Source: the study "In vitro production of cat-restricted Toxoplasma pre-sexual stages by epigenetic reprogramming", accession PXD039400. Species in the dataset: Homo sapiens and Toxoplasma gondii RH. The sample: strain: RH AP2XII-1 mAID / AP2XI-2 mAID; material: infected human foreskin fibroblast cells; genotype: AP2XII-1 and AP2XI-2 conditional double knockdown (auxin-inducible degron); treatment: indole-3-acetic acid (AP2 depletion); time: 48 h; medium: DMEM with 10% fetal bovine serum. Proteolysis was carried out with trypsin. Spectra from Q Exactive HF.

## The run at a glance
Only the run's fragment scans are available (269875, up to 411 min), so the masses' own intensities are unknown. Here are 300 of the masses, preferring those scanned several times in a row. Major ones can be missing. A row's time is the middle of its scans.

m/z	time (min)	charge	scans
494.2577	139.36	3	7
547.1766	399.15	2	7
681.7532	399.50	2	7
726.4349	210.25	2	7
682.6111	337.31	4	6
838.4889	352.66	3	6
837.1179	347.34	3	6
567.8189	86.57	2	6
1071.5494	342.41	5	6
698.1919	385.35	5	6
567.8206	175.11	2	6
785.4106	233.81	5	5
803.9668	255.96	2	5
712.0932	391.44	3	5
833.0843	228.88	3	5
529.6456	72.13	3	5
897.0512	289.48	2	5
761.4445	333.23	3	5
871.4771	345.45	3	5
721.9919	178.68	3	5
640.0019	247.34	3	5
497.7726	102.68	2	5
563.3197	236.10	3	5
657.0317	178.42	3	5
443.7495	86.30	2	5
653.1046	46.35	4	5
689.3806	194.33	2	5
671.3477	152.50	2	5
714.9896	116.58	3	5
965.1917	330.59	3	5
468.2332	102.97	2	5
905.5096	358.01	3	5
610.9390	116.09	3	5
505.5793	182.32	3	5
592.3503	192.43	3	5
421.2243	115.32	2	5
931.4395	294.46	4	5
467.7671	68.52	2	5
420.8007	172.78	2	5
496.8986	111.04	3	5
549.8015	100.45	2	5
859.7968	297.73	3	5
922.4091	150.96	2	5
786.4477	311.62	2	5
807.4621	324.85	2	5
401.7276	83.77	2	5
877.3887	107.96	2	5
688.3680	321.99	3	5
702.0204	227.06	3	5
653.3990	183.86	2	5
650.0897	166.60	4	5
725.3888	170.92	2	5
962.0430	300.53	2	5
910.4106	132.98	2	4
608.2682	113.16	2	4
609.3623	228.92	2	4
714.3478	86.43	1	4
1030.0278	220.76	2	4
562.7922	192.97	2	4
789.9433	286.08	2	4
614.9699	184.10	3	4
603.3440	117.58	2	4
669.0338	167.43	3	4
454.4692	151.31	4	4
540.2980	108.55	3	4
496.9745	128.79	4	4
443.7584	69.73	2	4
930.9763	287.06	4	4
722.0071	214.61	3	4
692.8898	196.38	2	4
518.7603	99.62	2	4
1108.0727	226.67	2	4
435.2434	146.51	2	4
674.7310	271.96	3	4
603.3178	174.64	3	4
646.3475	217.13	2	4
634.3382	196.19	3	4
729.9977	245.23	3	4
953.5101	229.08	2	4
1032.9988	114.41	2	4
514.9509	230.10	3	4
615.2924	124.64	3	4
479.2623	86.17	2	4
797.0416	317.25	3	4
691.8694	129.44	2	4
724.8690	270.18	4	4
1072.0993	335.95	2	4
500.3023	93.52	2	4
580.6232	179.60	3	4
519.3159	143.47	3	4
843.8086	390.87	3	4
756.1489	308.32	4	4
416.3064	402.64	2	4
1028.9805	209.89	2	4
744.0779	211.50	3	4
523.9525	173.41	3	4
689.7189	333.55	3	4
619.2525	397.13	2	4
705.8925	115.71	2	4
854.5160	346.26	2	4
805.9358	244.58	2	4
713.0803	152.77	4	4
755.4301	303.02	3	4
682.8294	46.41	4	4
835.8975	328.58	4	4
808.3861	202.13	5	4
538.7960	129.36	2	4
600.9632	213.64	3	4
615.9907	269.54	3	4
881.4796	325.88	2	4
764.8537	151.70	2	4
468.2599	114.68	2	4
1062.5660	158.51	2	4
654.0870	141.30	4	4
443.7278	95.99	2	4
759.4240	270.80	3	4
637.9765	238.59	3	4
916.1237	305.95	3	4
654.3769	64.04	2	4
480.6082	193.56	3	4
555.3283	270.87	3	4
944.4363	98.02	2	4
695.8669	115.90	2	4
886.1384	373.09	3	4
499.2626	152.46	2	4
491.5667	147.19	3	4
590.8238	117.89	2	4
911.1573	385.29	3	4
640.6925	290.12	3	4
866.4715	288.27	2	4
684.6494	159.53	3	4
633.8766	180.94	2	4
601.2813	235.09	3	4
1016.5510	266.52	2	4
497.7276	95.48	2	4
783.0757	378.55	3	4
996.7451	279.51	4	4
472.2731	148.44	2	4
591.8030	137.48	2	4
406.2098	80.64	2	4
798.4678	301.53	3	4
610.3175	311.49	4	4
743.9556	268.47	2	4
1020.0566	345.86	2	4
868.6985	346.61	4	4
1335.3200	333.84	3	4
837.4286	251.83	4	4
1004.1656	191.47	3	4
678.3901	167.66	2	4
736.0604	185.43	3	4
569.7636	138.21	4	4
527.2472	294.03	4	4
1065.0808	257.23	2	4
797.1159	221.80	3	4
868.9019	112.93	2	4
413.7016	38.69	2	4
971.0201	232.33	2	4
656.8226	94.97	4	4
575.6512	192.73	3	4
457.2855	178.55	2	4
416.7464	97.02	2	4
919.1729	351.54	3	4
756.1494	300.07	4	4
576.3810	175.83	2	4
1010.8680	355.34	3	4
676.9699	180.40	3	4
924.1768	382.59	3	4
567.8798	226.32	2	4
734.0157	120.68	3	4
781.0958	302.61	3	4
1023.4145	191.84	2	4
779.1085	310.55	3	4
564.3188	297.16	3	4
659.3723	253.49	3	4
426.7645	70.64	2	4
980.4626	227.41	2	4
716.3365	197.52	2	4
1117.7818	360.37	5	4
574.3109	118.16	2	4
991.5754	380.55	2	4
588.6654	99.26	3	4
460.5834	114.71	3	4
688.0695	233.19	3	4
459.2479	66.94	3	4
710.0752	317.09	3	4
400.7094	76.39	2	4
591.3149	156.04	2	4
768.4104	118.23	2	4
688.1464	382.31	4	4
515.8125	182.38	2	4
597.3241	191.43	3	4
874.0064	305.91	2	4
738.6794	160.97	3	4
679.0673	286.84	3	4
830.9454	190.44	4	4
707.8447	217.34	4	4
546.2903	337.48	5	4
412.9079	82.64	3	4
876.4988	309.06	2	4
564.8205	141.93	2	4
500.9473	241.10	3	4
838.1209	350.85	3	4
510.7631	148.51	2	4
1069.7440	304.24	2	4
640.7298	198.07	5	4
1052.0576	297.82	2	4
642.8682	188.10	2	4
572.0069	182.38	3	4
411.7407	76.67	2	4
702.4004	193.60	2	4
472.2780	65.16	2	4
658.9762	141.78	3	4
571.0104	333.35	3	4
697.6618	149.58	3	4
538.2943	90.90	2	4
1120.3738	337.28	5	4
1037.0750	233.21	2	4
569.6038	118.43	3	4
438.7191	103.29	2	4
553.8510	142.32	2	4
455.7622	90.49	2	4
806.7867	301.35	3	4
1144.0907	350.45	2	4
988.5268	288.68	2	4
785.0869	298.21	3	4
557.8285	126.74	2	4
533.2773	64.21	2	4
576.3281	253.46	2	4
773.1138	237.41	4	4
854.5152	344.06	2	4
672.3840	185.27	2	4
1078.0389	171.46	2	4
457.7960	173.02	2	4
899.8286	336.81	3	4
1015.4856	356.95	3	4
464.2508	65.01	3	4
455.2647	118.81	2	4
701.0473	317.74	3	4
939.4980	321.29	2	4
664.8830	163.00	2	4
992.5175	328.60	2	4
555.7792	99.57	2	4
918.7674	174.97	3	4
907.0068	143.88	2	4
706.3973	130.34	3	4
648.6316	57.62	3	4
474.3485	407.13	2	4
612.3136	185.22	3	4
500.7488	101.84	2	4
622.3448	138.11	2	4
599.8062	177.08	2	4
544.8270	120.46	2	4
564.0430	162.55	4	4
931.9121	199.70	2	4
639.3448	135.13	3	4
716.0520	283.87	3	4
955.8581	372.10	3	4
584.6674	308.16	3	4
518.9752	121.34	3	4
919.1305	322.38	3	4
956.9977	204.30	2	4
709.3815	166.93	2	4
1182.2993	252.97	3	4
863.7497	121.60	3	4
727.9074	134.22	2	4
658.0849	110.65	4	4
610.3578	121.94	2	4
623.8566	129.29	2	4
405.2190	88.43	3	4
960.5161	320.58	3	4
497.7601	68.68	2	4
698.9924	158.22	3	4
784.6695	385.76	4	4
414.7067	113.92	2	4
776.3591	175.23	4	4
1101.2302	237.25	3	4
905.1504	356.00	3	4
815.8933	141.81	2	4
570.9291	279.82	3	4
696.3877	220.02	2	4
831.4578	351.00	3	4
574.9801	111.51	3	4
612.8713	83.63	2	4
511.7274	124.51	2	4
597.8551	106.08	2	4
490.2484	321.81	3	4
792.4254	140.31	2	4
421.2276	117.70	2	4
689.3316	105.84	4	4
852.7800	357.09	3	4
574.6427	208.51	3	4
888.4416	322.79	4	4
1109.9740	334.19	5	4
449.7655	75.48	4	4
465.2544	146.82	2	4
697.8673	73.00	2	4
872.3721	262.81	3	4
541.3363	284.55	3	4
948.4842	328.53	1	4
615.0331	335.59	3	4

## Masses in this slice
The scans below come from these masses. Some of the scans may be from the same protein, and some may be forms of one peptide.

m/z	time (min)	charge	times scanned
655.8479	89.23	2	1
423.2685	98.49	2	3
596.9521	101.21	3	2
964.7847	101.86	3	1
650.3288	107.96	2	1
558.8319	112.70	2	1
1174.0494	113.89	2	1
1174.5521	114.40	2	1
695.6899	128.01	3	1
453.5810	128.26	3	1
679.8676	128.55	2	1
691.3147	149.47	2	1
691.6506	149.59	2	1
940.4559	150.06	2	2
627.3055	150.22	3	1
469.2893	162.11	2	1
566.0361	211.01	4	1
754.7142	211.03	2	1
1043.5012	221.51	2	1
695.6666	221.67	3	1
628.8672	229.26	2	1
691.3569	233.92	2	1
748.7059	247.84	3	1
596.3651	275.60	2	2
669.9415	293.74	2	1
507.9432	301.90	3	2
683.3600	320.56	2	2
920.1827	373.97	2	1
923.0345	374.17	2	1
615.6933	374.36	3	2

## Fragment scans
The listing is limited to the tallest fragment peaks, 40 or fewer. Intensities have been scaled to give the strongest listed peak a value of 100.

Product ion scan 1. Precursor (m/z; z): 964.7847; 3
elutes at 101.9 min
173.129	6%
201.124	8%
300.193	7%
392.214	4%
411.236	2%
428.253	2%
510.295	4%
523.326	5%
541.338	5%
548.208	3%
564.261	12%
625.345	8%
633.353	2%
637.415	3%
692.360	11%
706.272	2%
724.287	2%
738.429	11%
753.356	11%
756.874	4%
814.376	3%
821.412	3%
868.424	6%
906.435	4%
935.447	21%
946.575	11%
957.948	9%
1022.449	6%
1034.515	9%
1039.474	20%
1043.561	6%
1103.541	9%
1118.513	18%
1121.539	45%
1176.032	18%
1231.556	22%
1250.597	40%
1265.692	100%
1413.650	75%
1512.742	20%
Ions assigned: 173.13: a_2 | 201.12: b_2 | 300.19: b_3 | 392.21: y_4 | 564.26: y_6 | 692.36: y_7 | 756.87: y_14^2 | 814.38: y_15^2 | 821.41: y_8 | 935.45: y_9 | 957.95: y_18^2 | 1034.52: y_10 | 1039.47: y_19^2 | 1103.54: y_11-18 | 1118.51: y_21^2 | 1121.54: y_11 | 1176.03: y_22^2 | 1250.60: y_12 | 1413.65: y_13 | 1512.74: y_14
Candidate peptides: {"TVVLEDGTYGTEDVYESVNEKGDSSAK": 0.99}

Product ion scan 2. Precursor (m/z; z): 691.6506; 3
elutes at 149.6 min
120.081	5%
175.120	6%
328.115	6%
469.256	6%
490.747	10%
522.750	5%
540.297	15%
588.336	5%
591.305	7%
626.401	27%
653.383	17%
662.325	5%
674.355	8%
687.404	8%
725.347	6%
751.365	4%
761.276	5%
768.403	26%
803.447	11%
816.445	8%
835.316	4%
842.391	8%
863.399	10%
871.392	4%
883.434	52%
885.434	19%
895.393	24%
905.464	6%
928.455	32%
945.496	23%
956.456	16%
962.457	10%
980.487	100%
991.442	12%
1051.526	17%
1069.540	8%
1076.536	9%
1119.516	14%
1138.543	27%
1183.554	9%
Ions assigned: 120.08: imm(F) | 175.12: y_1 | 328.12: int(PDD) | 469.26: y_3 | 490.75: y_8^2 | 540.30: y_4 | 653.38: y_5 | 768.40: y_6 | 835.32: b_7 | 883.43: y_7 | 980.49: y_8 | 1051.53: y_9 | 1138.54: y_10
Candidate peptides: {"DAEDEKM(ox)VSAPDDLAFFR with an M+1 precursor": 0.99}

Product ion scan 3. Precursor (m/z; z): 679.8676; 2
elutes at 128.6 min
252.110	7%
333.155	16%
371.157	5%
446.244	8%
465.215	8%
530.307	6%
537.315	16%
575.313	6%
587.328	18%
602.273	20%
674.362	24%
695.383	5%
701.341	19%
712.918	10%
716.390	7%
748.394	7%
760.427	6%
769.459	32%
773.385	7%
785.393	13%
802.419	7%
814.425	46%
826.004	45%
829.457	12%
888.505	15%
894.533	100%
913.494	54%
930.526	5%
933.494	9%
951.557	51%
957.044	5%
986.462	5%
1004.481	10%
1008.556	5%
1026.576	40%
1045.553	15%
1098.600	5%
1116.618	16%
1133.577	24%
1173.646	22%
Ions assigned: 333.16: b_3 | 446.24: b_4 | 465.22: y_4 | 587.33: y_10^2 | 602.27: y_5 | 701.34: y_6 | 814.43: y_7 | 913.49: y_8 | 1026.58: y_9 | 1173.65: y_10
Candidate peptides: {"NAFLVLVHC(cam)ASK": 0.99}

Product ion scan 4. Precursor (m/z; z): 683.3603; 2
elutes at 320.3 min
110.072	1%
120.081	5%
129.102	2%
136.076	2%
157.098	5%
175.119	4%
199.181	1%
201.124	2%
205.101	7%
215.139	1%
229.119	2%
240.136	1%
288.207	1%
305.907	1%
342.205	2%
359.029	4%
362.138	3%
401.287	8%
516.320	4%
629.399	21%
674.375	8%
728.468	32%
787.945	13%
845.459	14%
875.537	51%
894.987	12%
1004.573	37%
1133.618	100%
Ions assigned: 120.08: imm(F) | 175.12: y_1 | 201.12: int(ID-28) | 205.10: a_2 | 229.12: int(ID) | 288.21: y_2 | 342.21: int(IDL) | 362.14: b_3 | 401.29: y_3 | 516.32: y_4 | 629.40: y_5 | 728.47: y_6 | 875.54: y_7 | 1004.57: y_8 | 1133.62: y_9
Candidate peptides: {"TMEEFVIDLLR": 0.99}

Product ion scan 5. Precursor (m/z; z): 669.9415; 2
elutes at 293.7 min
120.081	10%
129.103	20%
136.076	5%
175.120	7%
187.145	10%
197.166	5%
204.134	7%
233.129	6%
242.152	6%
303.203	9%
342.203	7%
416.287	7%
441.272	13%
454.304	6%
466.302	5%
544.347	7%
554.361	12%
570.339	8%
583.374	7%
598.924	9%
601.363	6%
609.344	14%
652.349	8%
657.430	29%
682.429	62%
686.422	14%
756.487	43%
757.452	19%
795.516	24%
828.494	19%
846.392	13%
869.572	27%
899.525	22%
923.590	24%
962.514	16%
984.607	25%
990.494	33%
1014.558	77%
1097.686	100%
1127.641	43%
Ions assigned: 129.10: y_1-18 | 204.13: y_2 | 303.20: y_3 | 342.20: int(ILD) | 416.29: y_4 | 441.27: int(LDLV) | 454.30: int(LVLQ) | 544.35: y_5 | 583.37: b_5 | 657.43: y_6 | 756.49: y_7 | 869.57: y_8 | 923.59: b_8 | 984.61: y_9 | 1097.69: y_10
Candidate peptides: {"KILDLVLQIVGK": 0.99}

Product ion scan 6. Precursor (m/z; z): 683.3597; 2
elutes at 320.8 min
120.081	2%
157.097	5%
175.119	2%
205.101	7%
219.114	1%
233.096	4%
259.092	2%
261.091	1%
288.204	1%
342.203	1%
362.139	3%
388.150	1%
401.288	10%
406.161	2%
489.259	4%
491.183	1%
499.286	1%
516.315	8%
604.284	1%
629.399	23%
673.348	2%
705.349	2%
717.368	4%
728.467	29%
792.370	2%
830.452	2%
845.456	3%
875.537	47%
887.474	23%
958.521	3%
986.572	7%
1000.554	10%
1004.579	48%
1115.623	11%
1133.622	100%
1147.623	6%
Same precursor as scan 4. Shared peaks include scan 4's y_2, y_3, y_4, y_5, y_6, y_7, y_8 and y_9.
Ions assigned: 120.08: imm(F) | 175.12: y_1 | 205.10: a_2 | 233.10: b_2 | 259.09: int(EE) | 261.09: int(ME) | 288.20: y_2 | 342.20: int(IDL) | 362.14: b_3 | 388.15: int(EEF-18) | 401.29: y_3 | 406.16: int(EEF) | 491.18: b_4 | 499.29: y_4-17 | 516.32: y_4 | 629.40: y_5 | 728.47: y_6 | 875.54: y_7 | 986.57: y_8-18 | 1004.58: y_8 | 1133.62: y_9
Candidate peptides: {"TMEEFVIDLLR": 0.99}

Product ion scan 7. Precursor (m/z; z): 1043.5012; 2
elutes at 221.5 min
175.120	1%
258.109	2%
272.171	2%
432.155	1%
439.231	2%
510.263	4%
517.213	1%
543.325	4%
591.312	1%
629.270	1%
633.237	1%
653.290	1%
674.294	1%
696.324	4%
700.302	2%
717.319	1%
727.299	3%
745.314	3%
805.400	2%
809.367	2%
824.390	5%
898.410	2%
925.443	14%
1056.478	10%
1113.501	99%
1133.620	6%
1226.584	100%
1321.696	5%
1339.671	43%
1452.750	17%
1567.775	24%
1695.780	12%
Ions assigned: 175.12: y_1 | 258.11: b_3 | 432.16: int(GMQD) | 439.23: y_3 | 510.26: y_4 | 517.21: b_5 | 696.32: y_6 | 727.30: b_7-18 | 745.31: b_7 | 824.39: y_7 | 925.44: y_8 | 1056.48: y_9 | 1113.50: y_10 | 1226.58: y_11 | 1339.67: y_12 | 1452.75: y_13 | 1567.78: y_14
Candidate peptides: {"AEGMQDLIIGMTQGEAYTR with an M+2 precursor": 0.99}

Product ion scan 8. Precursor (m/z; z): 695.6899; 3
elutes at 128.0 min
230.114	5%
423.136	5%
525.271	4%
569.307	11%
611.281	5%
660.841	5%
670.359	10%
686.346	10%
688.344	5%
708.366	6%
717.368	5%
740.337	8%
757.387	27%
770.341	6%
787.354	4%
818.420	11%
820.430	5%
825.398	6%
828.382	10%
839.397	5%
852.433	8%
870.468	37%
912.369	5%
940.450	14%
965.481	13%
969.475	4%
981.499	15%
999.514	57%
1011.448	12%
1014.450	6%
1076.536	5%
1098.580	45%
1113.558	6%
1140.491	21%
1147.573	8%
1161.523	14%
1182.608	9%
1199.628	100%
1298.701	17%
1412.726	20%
Ions assigned: 230.11: b_2 | 569.31: y_5 | 670.36: y_6 | 757.39: y_7 | 770.34: b_7-17 | 787.35: b_7 | 870.47: y_8 | 969.48: b_9-18 | 981.50: y_9-18 | 999.51: y_9 | 1098.58: y_10 | 1182.61: y_11-17 | 1199.63: y_11 | 1298.70: y_12 | 1412.73: y_13
Candidate peptides: {"TQDSLQNVTVELSTHGDLK": 0.99}
Another precursor seems to contribute: C(cam)DFFTWQQAGK (2+), giving 423.14: b_3 | 717.37: y_6 | 818.42: y_7 | 965.48: y_8

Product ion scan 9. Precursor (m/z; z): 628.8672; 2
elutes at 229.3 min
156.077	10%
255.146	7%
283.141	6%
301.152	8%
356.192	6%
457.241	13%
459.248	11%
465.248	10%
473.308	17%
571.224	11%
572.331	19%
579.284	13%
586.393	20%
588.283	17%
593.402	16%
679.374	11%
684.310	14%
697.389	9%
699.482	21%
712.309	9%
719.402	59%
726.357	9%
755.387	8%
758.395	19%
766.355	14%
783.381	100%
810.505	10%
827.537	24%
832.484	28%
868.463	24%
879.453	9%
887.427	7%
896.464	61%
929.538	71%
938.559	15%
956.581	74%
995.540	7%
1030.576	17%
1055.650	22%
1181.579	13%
Ions assigned: 283.14: b_3-18 | 301.15: b_3 | 473.31: y_4 | 586.39: y_5 | 699.48: y_6 | 810.51: y_7-17 | 827.54: y_7 | 956.58: y_8 | 1055.65: y_9
Candidate peptides: {"NSVEQLLNVLK": 0.99}

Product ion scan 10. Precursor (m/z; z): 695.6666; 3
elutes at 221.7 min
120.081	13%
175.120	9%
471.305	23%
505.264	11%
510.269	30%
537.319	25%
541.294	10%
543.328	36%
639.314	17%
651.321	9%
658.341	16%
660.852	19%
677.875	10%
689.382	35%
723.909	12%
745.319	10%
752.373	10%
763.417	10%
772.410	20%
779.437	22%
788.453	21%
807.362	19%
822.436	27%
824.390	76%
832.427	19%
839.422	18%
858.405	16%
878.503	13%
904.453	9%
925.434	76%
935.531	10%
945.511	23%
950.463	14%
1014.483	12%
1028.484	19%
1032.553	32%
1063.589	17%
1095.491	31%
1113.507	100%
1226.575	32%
Ions assigned: 175.12: y_1 | 510.27: y_4 | 639.31: y_5 | 745.32: b_7 | 807.36: y_7-17 | 824.39: y_7 | 839.42: y_15-18^2 | 858.41: b_8 | 925.43: y_8 | 1095.49: y_10-18 | 1113.51: y_10 | 1226.58: y_11
Candidate peptides: {"AEGMQDLIIGMTQGEAYTR with an M+1 precursor": 0.90}

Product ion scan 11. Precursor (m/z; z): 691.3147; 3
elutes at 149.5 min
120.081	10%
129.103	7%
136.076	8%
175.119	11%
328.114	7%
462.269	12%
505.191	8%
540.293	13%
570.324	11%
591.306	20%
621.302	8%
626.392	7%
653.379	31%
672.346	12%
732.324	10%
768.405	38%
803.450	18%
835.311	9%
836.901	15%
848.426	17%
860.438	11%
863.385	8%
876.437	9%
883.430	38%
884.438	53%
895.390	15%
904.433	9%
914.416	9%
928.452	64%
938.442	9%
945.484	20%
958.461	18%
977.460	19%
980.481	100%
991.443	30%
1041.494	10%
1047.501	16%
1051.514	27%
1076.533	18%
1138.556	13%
Ions assigned: 120.08: imm(F) | 175.12: y_1 | 328.11: int(PDD) | 540.29: y_4 | 653.38: y_5 | 768.41: y_6 | 835.31: b_7 | 883.43: y_7 | 980.48: y_8 | 1051.51: y_9 | 1138.56: y_10
Candidate peptides: {"DAEDEKM(ox)VSAPDDLAFFR": 0.99}

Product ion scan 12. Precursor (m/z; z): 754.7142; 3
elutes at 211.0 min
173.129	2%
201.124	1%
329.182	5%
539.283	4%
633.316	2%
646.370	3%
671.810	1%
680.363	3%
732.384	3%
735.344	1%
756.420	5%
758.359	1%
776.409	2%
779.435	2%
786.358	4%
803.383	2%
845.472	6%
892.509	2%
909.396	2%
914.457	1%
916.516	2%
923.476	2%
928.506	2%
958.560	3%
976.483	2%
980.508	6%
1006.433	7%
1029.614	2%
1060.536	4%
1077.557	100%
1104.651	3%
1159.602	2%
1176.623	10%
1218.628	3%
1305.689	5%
Ions assigned: 633.32: y_5 | 732.38: y_6 | 758.36: a_7 | 786.36: b_7 | 845.47: y_7 | 914.46: b_8 | 958.56: y_8 | 1218.63: y_10
Candidate peptides: {"C(cam)RPDGSLKEEMILVC(cam)NALR with an M+1 precursor": 0.90}

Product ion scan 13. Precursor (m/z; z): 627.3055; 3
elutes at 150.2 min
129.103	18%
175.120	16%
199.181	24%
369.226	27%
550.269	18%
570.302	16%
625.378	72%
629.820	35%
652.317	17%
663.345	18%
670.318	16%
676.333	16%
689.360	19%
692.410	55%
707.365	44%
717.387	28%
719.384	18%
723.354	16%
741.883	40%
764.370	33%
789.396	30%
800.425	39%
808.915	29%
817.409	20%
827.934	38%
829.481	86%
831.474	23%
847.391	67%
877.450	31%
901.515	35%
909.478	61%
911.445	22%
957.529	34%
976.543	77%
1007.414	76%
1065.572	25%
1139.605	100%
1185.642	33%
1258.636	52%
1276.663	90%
Ions assigned: 129.10: y_1-18 | 676.33: y_6 | 847.39: y_8 | 1007.41: y_9
Candidate peptides: {"AAAGAFASLLC(cam)GNSDNNVK": 0.60}

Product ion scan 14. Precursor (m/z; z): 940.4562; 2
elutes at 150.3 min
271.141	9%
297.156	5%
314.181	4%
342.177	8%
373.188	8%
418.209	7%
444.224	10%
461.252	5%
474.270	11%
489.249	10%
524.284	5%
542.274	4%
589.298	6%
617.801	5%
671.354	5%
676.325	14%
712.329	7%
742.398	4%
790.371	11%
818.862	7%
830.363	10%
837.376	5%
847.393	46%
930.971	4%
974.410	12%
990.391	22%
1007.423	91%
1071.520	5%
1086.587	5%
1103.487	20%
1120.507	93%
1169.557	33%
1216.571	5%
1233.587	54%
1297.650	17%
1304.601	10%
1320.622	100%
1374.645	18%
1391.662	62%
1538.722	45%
Ions assigned: 271.14: b_4 | 314.18: a_5 | 342.18: b_5 | 461.25: a_6 | 474.27: y_4 | 489.25: b_6 | 542.27: b_7-18 | 589.30: y_5 | 676.33: y_6 | 742.40: b_9-18 | 790.37: y_7 | 830.36: y_8-17 | 847.39: y_8 | 990.39: y_9-17 | 1007.42: y_9 | 1103.49: y_10-17 | 1120.51: y_10 | 1216.57: y_11-17 | 1233.59: y_11 | 1320.62: y_12 | 1374.65: y_13-17 | 1391.66: y_13 | 1538.72: y_14
Candidate peptides: {"AAAGAFASLLC(cam)GNSDNNVK": 0.99}

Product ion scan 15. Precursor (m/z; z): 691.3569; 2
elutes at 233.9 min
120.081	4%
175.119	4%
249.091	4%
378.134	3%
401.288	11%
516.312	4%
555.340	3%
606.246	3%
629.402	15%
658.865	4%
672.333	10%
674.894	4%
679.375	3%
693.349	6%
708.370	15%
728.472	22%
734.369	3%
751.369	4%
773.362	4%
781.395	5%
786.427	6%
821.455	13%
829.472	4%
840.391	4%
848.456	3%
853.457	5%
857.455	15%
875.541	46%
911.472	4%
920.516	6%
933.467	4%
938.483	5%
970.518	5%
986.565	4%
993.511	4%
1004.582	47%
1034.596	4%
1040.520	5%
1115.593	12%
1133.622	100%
Compared with scan 4, the neutral mass is about 15.99 Da heavier. Recurring here: scan 4's y_1, y_3, y_4, y_5, y_6, y_7, y_8 and y_9. Shifted by that mass: scan 4's b_3 to 378.13.
Ions assigned: 120.08: imm(F) | 175.12: y_1 | 249.09: b_2 | 378.13: b_3 | 401.29: y_3 | 516.31: y_4 | 629.40: y_5 | 728.47: y_6 | 875.54: y_7 | 986.57: y_8-18 | 1004.58: y_8 | 1133.62: y_9
Candidate peptides: {"TM(ox)EEFVIDLLR": 0.99}

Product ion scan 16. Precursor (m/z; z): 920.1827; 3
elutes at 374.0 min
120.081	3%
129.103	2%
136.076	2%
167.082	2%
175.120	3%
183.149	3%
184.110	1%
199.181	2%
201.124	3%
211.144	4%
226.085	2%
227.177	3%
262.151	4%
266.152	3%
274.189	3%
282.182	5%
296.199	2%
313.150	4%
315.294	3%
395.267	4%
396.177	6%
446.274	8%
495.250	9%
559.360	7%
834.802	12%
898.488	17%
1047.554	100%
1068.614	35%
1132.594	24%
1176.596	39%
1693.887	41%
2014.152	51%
Ions assigned: 136.08: imm(Y) | 175.12: y_1 | 183.15: int(LP-28) | 199.18: a_2 | 201.12: int(SI) | 211.14: int(LP) | 227.18: b_2 | 262.15: y_2 | 313.15: int(PNT) | 395.27: b_4-18 | 446.27: y_4 | 559.36: y_5 | 1047.55: y_10 | 1176.60: y_11 | 1693.89: y_16
Candidate peptides: {"LIVSILPNTLPSVAYEGAC(cam)SLLALSR with an M+1 precursor": 0.85}

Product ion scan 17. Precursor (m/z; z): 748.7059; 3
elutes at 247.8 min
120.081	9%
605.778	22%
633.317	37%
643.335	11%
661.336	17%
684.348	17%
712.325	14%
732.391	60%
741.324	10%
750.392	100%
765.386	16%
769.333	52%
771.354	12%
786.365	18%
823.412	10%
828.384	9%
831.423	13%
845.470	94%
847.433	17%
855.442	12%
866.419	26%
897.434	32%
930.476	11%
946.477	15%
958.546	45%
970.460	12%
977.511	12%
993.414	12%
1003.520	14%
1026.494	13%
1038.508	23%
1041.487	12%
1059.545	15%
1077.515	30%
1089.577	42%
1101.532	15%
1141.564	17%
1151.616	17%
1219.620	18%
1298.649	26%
Ions assigned: 633.32: y_5 | 732.39: y_6 | 769.33: b_7 | 845.47: y_7 | 897.43: b_8 | 958.55: y_8 | 1026.49: b_18-18^2 | 1089.58: y_9
Candidate peptides: {"C(pyrocam)RPDGSLKEEMILVC(cam)NALR": 0.35}

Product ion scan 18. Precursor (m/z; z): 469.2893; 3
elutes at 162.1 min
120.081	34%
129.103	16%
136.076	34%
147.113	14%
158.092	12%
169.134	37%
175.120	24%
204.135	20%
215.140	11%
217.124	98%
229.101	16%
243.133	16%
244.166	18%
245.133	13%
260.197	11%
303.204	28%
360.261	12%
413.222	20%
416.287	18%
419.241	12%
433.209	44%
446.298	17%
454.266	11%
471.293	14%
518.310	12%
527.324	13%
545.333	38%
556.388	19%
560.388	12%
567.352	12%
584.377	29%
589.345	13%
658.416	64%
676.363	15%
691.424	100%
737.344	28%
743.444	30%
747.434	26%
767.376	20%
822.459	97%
Ions assigned: 129.10: y_1-18 | 136.08: imm(Y) | 147.11: y_1 | 204.14: y_2 | 303.20: y_3 | 416.29: y_4 | 454.27: b_4-17 | 471.29: b_4 | 527.32: y_5-18 | 545.33: y_5 | 567.35: b_5-17 | 584.38: b_5 | 658.42: y_6 | 747.43: b_6
Candidate peptides: {"KLTQLYLEIVGK with an M+1 precursor": 0.99}

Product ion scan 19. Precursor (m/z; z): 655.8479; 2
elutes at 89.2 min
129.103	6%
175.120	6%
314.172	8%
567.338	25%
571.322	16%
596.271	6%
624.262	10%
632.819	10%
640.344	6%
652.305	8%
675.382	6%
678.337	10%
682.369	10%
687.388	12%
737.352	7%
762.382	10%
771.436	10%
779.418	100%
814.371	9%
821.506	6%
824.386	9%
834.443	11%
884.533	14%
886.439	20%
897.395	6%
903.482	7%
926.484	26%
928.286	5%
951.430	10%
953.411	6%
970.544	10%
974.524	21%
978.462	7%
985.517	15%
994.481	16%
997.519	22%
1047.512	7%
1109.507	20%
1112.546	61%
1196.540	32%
Ions assigned: 175.12: y_1 | 314.17: b_3 | 567.34: y_5 | 682.37: y_6 | 762.38: y_7-17 | 779.42: y_7 | 926.48: y_8 | 997.52: y_9 | 1112.55: y_10
Candidate peptides: {"VVDAFPDLAHAR": 0.99}

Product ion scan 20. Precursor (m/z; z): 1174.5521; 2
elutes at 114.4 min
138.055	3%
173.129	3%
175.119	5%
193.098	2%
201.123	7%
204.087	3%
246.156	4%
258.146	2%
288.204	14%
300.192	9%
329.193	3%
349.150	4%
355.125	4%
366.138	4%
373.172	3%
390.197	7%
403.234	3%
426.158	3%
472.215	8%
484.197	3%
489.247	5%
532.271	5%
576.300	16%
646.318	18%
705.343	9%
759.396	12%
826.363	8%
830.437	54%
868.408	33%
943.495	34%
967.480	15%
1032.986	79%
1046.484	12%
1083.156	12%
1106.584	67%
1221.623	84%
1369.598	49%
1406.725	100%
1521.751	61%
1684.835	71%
Ions assigned: 173.13: a_2 | 201.12: b_2 | 258.15: y_2-18 | 300.19: b_3 | 373.17: y_3-17 | 390.20: y_3 | 576.30: y_5 | 705.34: y_6 | 868.41: y_7 | 967.48: y_8 | 1369.60: y_12
Candidate peptides: {"TVVLEDGTYGTEDVYESVNEK with an M+1 precursor": 0.90}

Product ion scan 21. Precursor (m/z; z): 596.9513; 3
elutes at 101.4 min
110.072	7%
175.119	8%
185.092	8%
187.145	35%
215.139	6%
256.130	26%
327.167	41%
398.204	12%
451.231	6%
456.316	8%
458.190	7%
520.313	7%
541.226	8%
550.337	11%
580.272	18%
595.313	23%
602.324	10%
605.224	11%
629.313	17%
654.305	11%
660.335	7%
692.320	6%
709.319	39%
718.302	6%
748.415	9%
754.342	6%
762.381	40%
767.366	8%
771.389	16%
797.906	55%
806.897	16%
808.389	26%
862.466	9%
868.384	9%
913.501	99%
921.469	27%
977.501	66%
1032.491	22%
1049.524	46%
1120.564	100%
Ions assigned: 110.07: imm(H) | 175.12: y_1 | 451.23: y_3 | 580.27: y_4 | 629.31: y_10^2 | 709.32: y_5 | 808.39: y_6 | 868.38: b_8 | 921.47: y_7 | 1032.49: y_8-17 | 1049.52: y_8 | 1120.56: y_9
Candidate peptides: {"TSDEVHAQLVEEFER": 0.99}

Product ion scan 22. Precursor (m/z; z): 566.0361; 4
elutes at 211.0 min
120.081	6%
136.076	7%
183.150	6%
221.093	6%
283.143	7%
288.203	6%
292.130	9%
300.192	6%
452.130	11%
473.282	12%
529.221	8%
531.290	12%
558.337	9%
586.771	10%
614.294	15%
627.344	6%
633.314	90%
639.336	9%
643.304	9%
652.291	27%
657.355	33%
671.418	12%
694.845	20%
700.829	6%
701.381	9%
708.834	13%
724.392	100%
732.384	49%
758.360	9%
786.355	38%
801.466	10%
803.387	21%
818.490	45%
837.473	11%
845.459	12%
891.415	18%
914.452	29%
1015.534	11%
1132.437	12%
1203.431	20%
Ions assigned: 288.20: y_2 | 473.28: y_4 | 529.22: b_4 | 586.77: b_10^2 | 633.31: y_5 | 652.29: b_11^2 | 708.83: b_12^2 | 732.38: y_6 | 758.36: a_7 | 786.36: b_7 | 845.46: y_7 | 914.45: b_8
Candidate peptides: {"C(cam)RPDGSLKEEMILVC(cam)NALR": 0.99}

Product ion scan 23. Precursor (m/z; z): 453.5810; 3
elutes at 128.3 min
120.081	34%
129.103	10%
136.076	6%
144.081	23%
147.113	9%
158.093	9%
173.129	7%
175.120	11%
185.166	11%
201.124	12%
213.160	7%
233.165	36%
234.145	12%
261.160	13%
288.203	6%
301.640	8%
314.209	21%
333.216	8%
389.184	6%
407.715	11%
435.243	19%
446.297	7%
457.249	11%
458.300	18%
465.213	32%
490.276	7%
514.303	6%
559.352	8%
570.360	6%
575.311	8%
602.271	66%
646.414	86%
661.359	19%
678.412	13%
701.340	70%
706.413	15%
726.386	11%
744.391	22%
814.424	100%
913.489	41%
Same neutral mass as scan 3, in a different charge state and at about the same time. Shared peaks include scan 3's y_4, y_5, y_6, y_7 and y_8.
Ions assigned: 120.08: imm(F) | 129.10: y_1-18 | 147.11: y_1 | 158.09: a_2 | 185.17: int(LV-28) | 213.16: int(LV) | 233.17: int(FL-28) | 234.15: y_2 | 261.16: int(FL) | 301.64: y_5^2 | 407.72: y_7^2 | 457.25: y_8^2 | 465.21: y_4 | 602.27: y_5 | 701.34: y_6 | 814.42: y_7 | 913.49: y_8
Candidate peptides: {"NAFLVLVHC(cam)ASK": 0.99}

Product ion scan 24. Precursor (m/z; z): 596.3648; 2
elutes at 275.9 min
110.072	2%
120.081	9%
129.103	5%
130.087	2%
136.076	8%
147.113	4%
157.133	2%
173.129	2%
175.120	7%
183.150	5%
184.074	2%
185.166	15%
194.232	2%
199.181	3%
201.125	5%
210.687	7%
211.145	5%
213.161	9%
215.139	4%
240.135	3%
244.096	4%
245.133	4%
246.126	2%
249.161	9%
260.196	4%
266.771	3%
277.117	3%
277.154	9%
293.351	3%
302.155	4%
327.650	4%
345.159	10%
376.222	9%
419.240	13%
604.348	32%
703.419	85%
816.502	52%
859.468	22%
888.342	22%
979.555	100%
Ions assigned: 129.10: y_1-18 | 130.09: y_1-17 | 136.08: imm(Y) | 147.11: y_1 | 185.17: a_2 | 213.16: b_2 | 249.16: int(LY-28) | 260.20: y_2 | 277.15: int(LY) | 345.16: int(AC(cam)L) | 376.22: b_3 | 604.35: y_5 | 703.42: y_6 | 816.50: y_7 | 979.56: y_8
Candidate peptides: {"VLYLVAC(cam)LLK": 0.99}

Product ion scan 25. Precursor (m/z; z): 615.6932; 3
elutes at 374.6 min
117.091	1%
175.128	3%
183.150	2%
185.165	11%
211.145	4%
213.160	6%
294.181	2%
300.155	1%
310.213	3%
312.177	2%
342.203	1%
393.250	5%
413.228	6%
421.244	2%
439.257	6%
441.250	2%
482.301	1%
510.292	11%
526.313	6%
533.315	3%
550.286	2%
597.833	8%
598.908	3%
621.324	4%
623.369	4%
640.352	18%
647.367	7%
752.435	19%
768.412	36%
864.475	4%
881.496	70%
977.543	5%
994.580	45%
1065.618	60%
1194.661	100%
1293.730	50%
Ions assigned: 183.15: int(PL-28) | 185.17: a_2 | 211.15: int(PL) | 213.16: b_2 | 300.16: int(VEA) | 310.21: int(PLV) | 312.18: y_2 | 342.20: b_3 | 413.23: y_3 | 421.24: b_4-18 | 439.26: b_4 | 441.25: y_7^2 | 510.29: int(PLVEA) | 526.31: y_4 | 533.32: y_9^2 | 597.83: y_10^2 | 640.35: y_5 | 647.37: y_11^2 | 752.44: y_13^2 | 768.41: y_6 | 864.48: y_7-17 | 881.50: y_7 | 994.58: y_8 | 1065.62: y_9 | 1194.66: y_10 | 1293.73: y_11
Candidate peptides: {"VLEPLVEAILQNLTHR": 0.99}

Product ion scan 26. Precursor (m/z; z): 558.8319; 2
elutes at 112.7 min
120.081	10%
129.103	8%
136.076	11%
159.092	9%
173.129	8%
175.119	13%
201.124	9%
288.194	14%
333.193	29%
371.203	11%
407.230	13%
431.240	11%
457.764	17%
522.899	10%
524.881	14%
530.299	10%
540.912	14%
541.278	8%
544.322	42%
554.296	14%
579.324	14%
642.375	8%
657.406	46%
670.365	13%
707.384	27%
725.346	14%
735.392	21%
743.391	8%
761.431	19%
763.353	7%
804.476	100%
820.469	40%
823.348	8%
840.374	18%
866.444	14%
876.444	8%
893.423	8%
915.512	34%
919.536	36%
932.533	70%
Ions assigned: 120.08: imm(F) | 175.12: y_1 | 431.24: y_3 | 544.32: y_4 | 657.41: y_5 | 804.48: y_6 | 915.51: y_7-17 | 932.53: y_7
Candidate peptides: {"AIQFILQQR": 0.99}
Another precursor seems to contribute: VRDWIC(cam)DGNTFMR (3+), giving 371.20: b_3 | 670.37: b_5 | 725.35: y_6 | 840.37: y_7

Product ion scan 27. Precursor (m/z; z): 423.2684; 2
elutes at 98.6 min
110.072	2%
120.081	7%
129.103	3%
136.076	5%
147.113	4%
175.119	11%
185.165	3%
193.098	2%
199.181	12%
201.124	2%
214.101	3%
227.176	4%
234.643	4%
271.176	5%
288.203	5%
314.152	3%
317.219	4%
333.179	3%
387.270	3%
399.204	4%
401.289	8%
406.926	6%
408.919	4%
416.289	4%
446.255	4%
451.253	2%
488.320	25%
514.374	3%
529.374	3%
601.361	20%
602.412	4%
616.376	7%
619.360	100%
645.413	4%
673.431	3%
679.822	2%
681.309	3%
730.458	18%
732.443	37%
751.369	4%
Ions assigned: 175.12: y_1 | 199.18: a_2 | 201.12: int(TV) | 227.18: b_2 | 271.18: y_2-17 | 288.20: y_2 | 387.27: y_3 | 488.32: y_4 | 619.36: y_5 | 732.44: y_6
Candidate peptides: {"LLMTVIR": 0.99}

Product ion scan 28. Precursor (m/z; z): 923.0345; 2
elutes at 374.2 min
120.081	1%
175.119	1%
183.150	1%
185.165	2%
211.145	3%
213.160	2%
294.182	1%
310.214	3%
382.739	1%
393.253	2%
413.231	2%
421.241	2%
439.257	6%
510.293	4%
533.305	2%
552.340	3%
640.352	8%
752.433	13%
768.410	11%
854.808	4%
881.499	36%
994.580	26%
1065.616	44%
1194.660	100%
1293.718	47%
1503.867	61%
Same neutral mass as scan 25, at another charge and at about the same time. The peaks in common include scan 25's y_5, y_6, y_7, y_8, y_9, y_10, y_11 and y_13^2.
Ions assigned: 175.12: y_1 | 183.15: int(PL-28) | 185.17: a_2 | 211.15: int(PL) | 213.16: b_2 | 310.21: int(PLV) | 413.23: y_3 | 421.24: b_4-18 | 439.26: b_4 | 510.29: int(PLVEA) | 552.34: b_5 | 640.35: y_5 | 752.43: y_13^2 | 768.41: y_6 | 881.50: y_7 | 994.58: y_8 | 1065.62: y_9 | 1194.66: y_10 | 1293.72: y_11 | 1503.87: y_13
Candidate peptides: {"VLEPLVEAILQNLTHR": 0.99}

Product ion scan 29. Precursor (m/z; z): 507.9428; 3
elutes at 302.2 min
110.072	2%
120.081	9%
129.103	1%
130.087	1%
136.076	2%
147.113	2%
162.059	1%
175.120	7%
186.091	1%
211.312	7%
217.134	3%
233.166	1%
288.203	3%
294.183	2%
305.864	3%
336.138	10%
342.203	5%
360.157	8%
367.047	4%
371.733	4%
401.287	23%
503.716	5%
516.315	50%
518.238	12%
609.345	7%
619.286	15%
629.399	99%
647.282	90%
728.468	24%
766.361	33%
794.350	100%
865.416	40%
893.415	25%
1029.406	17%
Compared with scan 4, this peptide measures about 156.10 Da heavier. Shared peaks include scan 4's y_1, y_2, y_3, y_4, y_5 and y_6. Moved by the same mass: scan 4's b_3 to 518.24 (b_4 here).
Ions assigned: 120.08: imm(F) | 175.12: y_1 | 288.20: y_2 | 342.20: int(IDL) | 401.29: y_3 | 516.32: y_4 | 518.24: b_4 | 619.29: a_5 | 629.40: y_5 | 647.28: b_5 | 728.47: y_6 | 766.36: a_6 | 794.35: b_6 | 893.42: b_7
Candidate peptides: {"RTMEEFVIDLLR": 0.99}

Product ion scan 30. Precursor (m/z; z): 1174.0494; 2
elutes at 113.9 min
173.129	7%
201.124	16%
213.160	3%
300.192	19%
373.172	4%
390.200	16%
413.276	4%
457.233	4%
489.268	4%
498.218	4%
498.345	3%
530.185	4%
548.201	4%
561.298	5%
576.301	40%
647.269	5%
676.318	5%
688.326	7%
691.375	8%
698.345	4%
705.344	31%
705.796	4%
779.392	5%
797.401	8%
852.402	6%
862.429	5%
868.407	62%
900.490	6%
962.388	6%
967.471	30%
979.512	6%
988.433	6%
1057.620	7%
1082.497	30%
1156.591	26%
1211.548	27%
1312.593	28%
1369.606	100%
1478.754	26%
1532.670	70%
Compared with scan 1, the neutral mass is about 545.25 Da lighter. Recurring here: scan 1's b_2 and b_3. Shifted by that mass: that scan's y_9 to 390.20 (y_3 here), y_10 to 489.27 (y_4 here), y_11 to 576.30 (y_5 here), y_12 to 705.34 (y_6 here), y_13 to 868.41 (y_7 here).
Ions assigned: 173.13: a_2 | 201.12: b_2 | 213.16: int(VL) | 300.19: b_3 | 373.17: y_3-17 | 390.20: y_3 | 413.28: b_4 | 457.23: int(VLED) | 489.27: y_4 | 576.30: y_5 | 705.34: y_6 | 797.40: b_8-18 | 868.41: y_7 | 967.47: y_8 | 1082.50: y_9 | 1211.55: y_10 | 1312.59: y_11 | 1369.61: y_12 | 1532.67: y_13
Candidate peptides: {"TVVLEDGTYGTEDVYESVNEK": 0.99}

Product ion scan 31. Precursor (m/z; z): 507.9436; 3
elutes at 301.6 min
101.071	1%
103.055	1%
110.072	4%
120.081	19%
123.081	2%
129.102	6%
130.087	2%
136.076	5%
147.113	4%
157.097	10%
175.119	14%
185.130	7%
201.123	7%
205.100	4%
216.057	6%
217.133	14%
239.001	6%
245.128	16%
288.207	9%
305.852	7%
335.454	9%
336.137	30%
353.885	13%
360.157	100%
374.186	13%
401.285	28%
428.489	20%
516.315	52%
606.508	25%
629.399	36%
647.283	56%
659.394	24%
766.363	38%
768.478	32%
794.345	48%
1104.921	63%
The same precursor as scan 29. Shared peaks include that scan's b_5, b_6, y_1, y_3, y_4 and y_5.
Ions assigned: 120.08: imm(F) | 175.12: y_1 | 401.29: y_3 | 516.32: y_4 | 629.40: y_5 | 647.28: b_5 | 794.35: b_6
Candidate peptides: {"RTMEEFVIDLLR": 0.99}

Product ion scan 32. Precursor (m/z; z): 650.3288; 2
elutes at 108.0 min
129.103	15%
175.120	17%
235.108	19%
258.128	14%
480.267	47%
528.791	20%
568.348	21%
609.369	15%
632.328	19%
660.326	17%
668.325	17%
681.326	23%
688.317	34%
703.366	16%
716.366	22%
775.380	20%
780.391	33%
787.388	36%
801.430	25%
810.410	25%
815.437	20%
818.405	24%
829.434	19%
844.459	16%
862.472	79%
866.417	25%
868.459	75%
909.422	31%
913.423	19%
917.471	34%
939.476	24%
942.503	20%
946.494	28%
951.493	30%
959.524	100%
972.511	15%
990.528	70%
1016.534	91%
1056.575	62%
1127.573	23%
Ions assigned: 129.10: y_1-18 | 609.37: y_5 | 868.46: y_7 | 951.49: y_8-64
Candidate peptides: {"NAVM(ox)C(cam)VYSIVK": 0.60}

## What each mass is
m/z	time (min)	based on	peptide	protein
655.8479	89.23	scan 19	VVDAFPDLAHAR	a variant or close relative of Coatomer subunit beta (Q9U4N3)
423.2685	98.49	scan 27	LLMTVIR	Coatomer subunit beta (Q9U4N3)
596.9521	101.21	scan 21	TSDEVHAQLVEEFER	a variant or close relative of Coatomer subunit beta (Q9U4N3)
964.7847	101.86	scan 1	TVVLEDGTYGTEDVYESVNEKGDSSAK	Coatomer subunit beta (Q9U4N3)
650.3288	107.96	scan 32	NAVM(ox)C(cam)VYSIVK (uncertain)	Coatomer subunit beta (Q9U4N3), if the peptide is right
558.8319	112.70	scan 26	AIQFILQQR	Coatomer subunit beta (Q9U4N3)
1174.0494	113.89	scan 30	TVVLEDGTYGTEDVYESVNEK	Coatomer subunit beta (Q9U4N3)
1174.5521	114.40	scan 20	TVVLEDGTYGTEDVYESVNEK with an M+1 precursor	Coatomer subunit beta (Q9U4N3)
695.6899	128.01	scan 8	TQDSLQNVTVELSTHGDLK	a variant or close relative of Coatomer subunit beta (Q9U4N3)
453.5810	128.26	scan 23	NAFLVLVHC(cam)ASK	Coatomer subunit beta (Q9U4N3)
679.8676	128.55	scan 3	NAFLVLVHC(cam)ASK	Coatomer subunit beta (Q9U4N3)
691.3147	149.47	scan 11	DAEDEKM(ox)VSAPDDLAFFR	a variant or close relative of Coatomer subunit beta (Q9U4N3)
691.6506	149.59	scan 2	DAEDEKM(ox)VSAPDDLAFFR with an M+1 precursor	a variant or close relative of Coatomer subunit beta (Q9U4N3)
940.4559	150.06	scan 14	AAAGAFASLLC(cam)GNSDNNVK	Coatomer subunit beta (Q9U4N3)
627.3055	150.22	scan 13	AAAGAFASLLC(cam)GNSDNNVK (uncertain)	Coatomer subunit beta (Q9U4N3), if the peptide is right
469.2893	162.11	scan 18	KLTQLYLEIVGK with an M+1 precursor	Coatomer subunit beta (Q9U4N3)
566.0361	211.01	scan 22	C(cam)RPDGSLKEEMILVC(cam)NALR	a variant or close relative of Coatomer subunit beta (Q9U4N3)
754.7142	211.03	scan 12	C(cam)RPDGSLKEEMILVC(cam)NALR with an M+1 precursor	a variant or close relative of Coatomer subunit beta (Q9U4N3)
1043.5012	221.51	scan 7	AEGMQDLIIGMTQGEAYTR with an M+2 precursor	Coatomer subunit beta (Q9U4N3)
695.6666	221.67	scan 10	AEGMQDLIIGMTQGEAYTR with an M+1 precursor	Coatomer subunit beta (Q9U4N3)
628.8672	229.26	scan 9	NSVEQLLNVLK	Coatomer subunit beta (Q9U4N3)
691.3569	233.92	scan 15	TM(ox)EEFVIDLLR	Coatomer subunit beta (Q9U4N3)
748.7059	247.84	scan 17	C(pyrocam)RPDGSLKEEMILVC(cam)NALR (only a guess)	a variant or close relative of Coatomer subunit beta (Q9U4N3), if the peptide is right
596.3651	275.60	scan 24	VLYLVAC(cam)LLK	Coatomer subunit beta (Q9U4N3)
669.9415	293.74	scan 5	KILDLVLQIVGK	Coatomer subunit beta (Q9U4N3)
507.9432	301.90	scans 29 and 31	RTMEEFVIDLLR	Coatomer subunit beta (Q9U4N3)
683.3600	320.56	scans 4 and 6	TMEEFVIDLLR	Coatomer subunit beta (Q9U4N3)
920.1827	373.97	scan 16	LIVSILPNTLPSVAYEGAC(cam)SLLALSR with an M+1 precursor	Coatomer subunit beta (Q9U4N3)
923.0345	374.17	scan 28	VLEPLVEAILQNLTHR	Coatomer subunit beta (Q9U4N3)
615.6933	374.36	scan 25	VLEPLVEAILQNLTHR	Coatomer subunit beta (Q9U4N3)

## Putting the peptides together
- Scans 1, 2, 3, 4, 5, 6, 7, 8, 9, 10, 11, 12, 14, 15, 16, 18, 19, 20, 21, 22, 23, 24, 25, 26, 27, 28, 29, 30 and 31: 20 peptides of Coatomer subunit beta (Q9U4N3, Toxoplasma gondii) or of its close relatives. Scans 13, 17 and 32 may belong here too.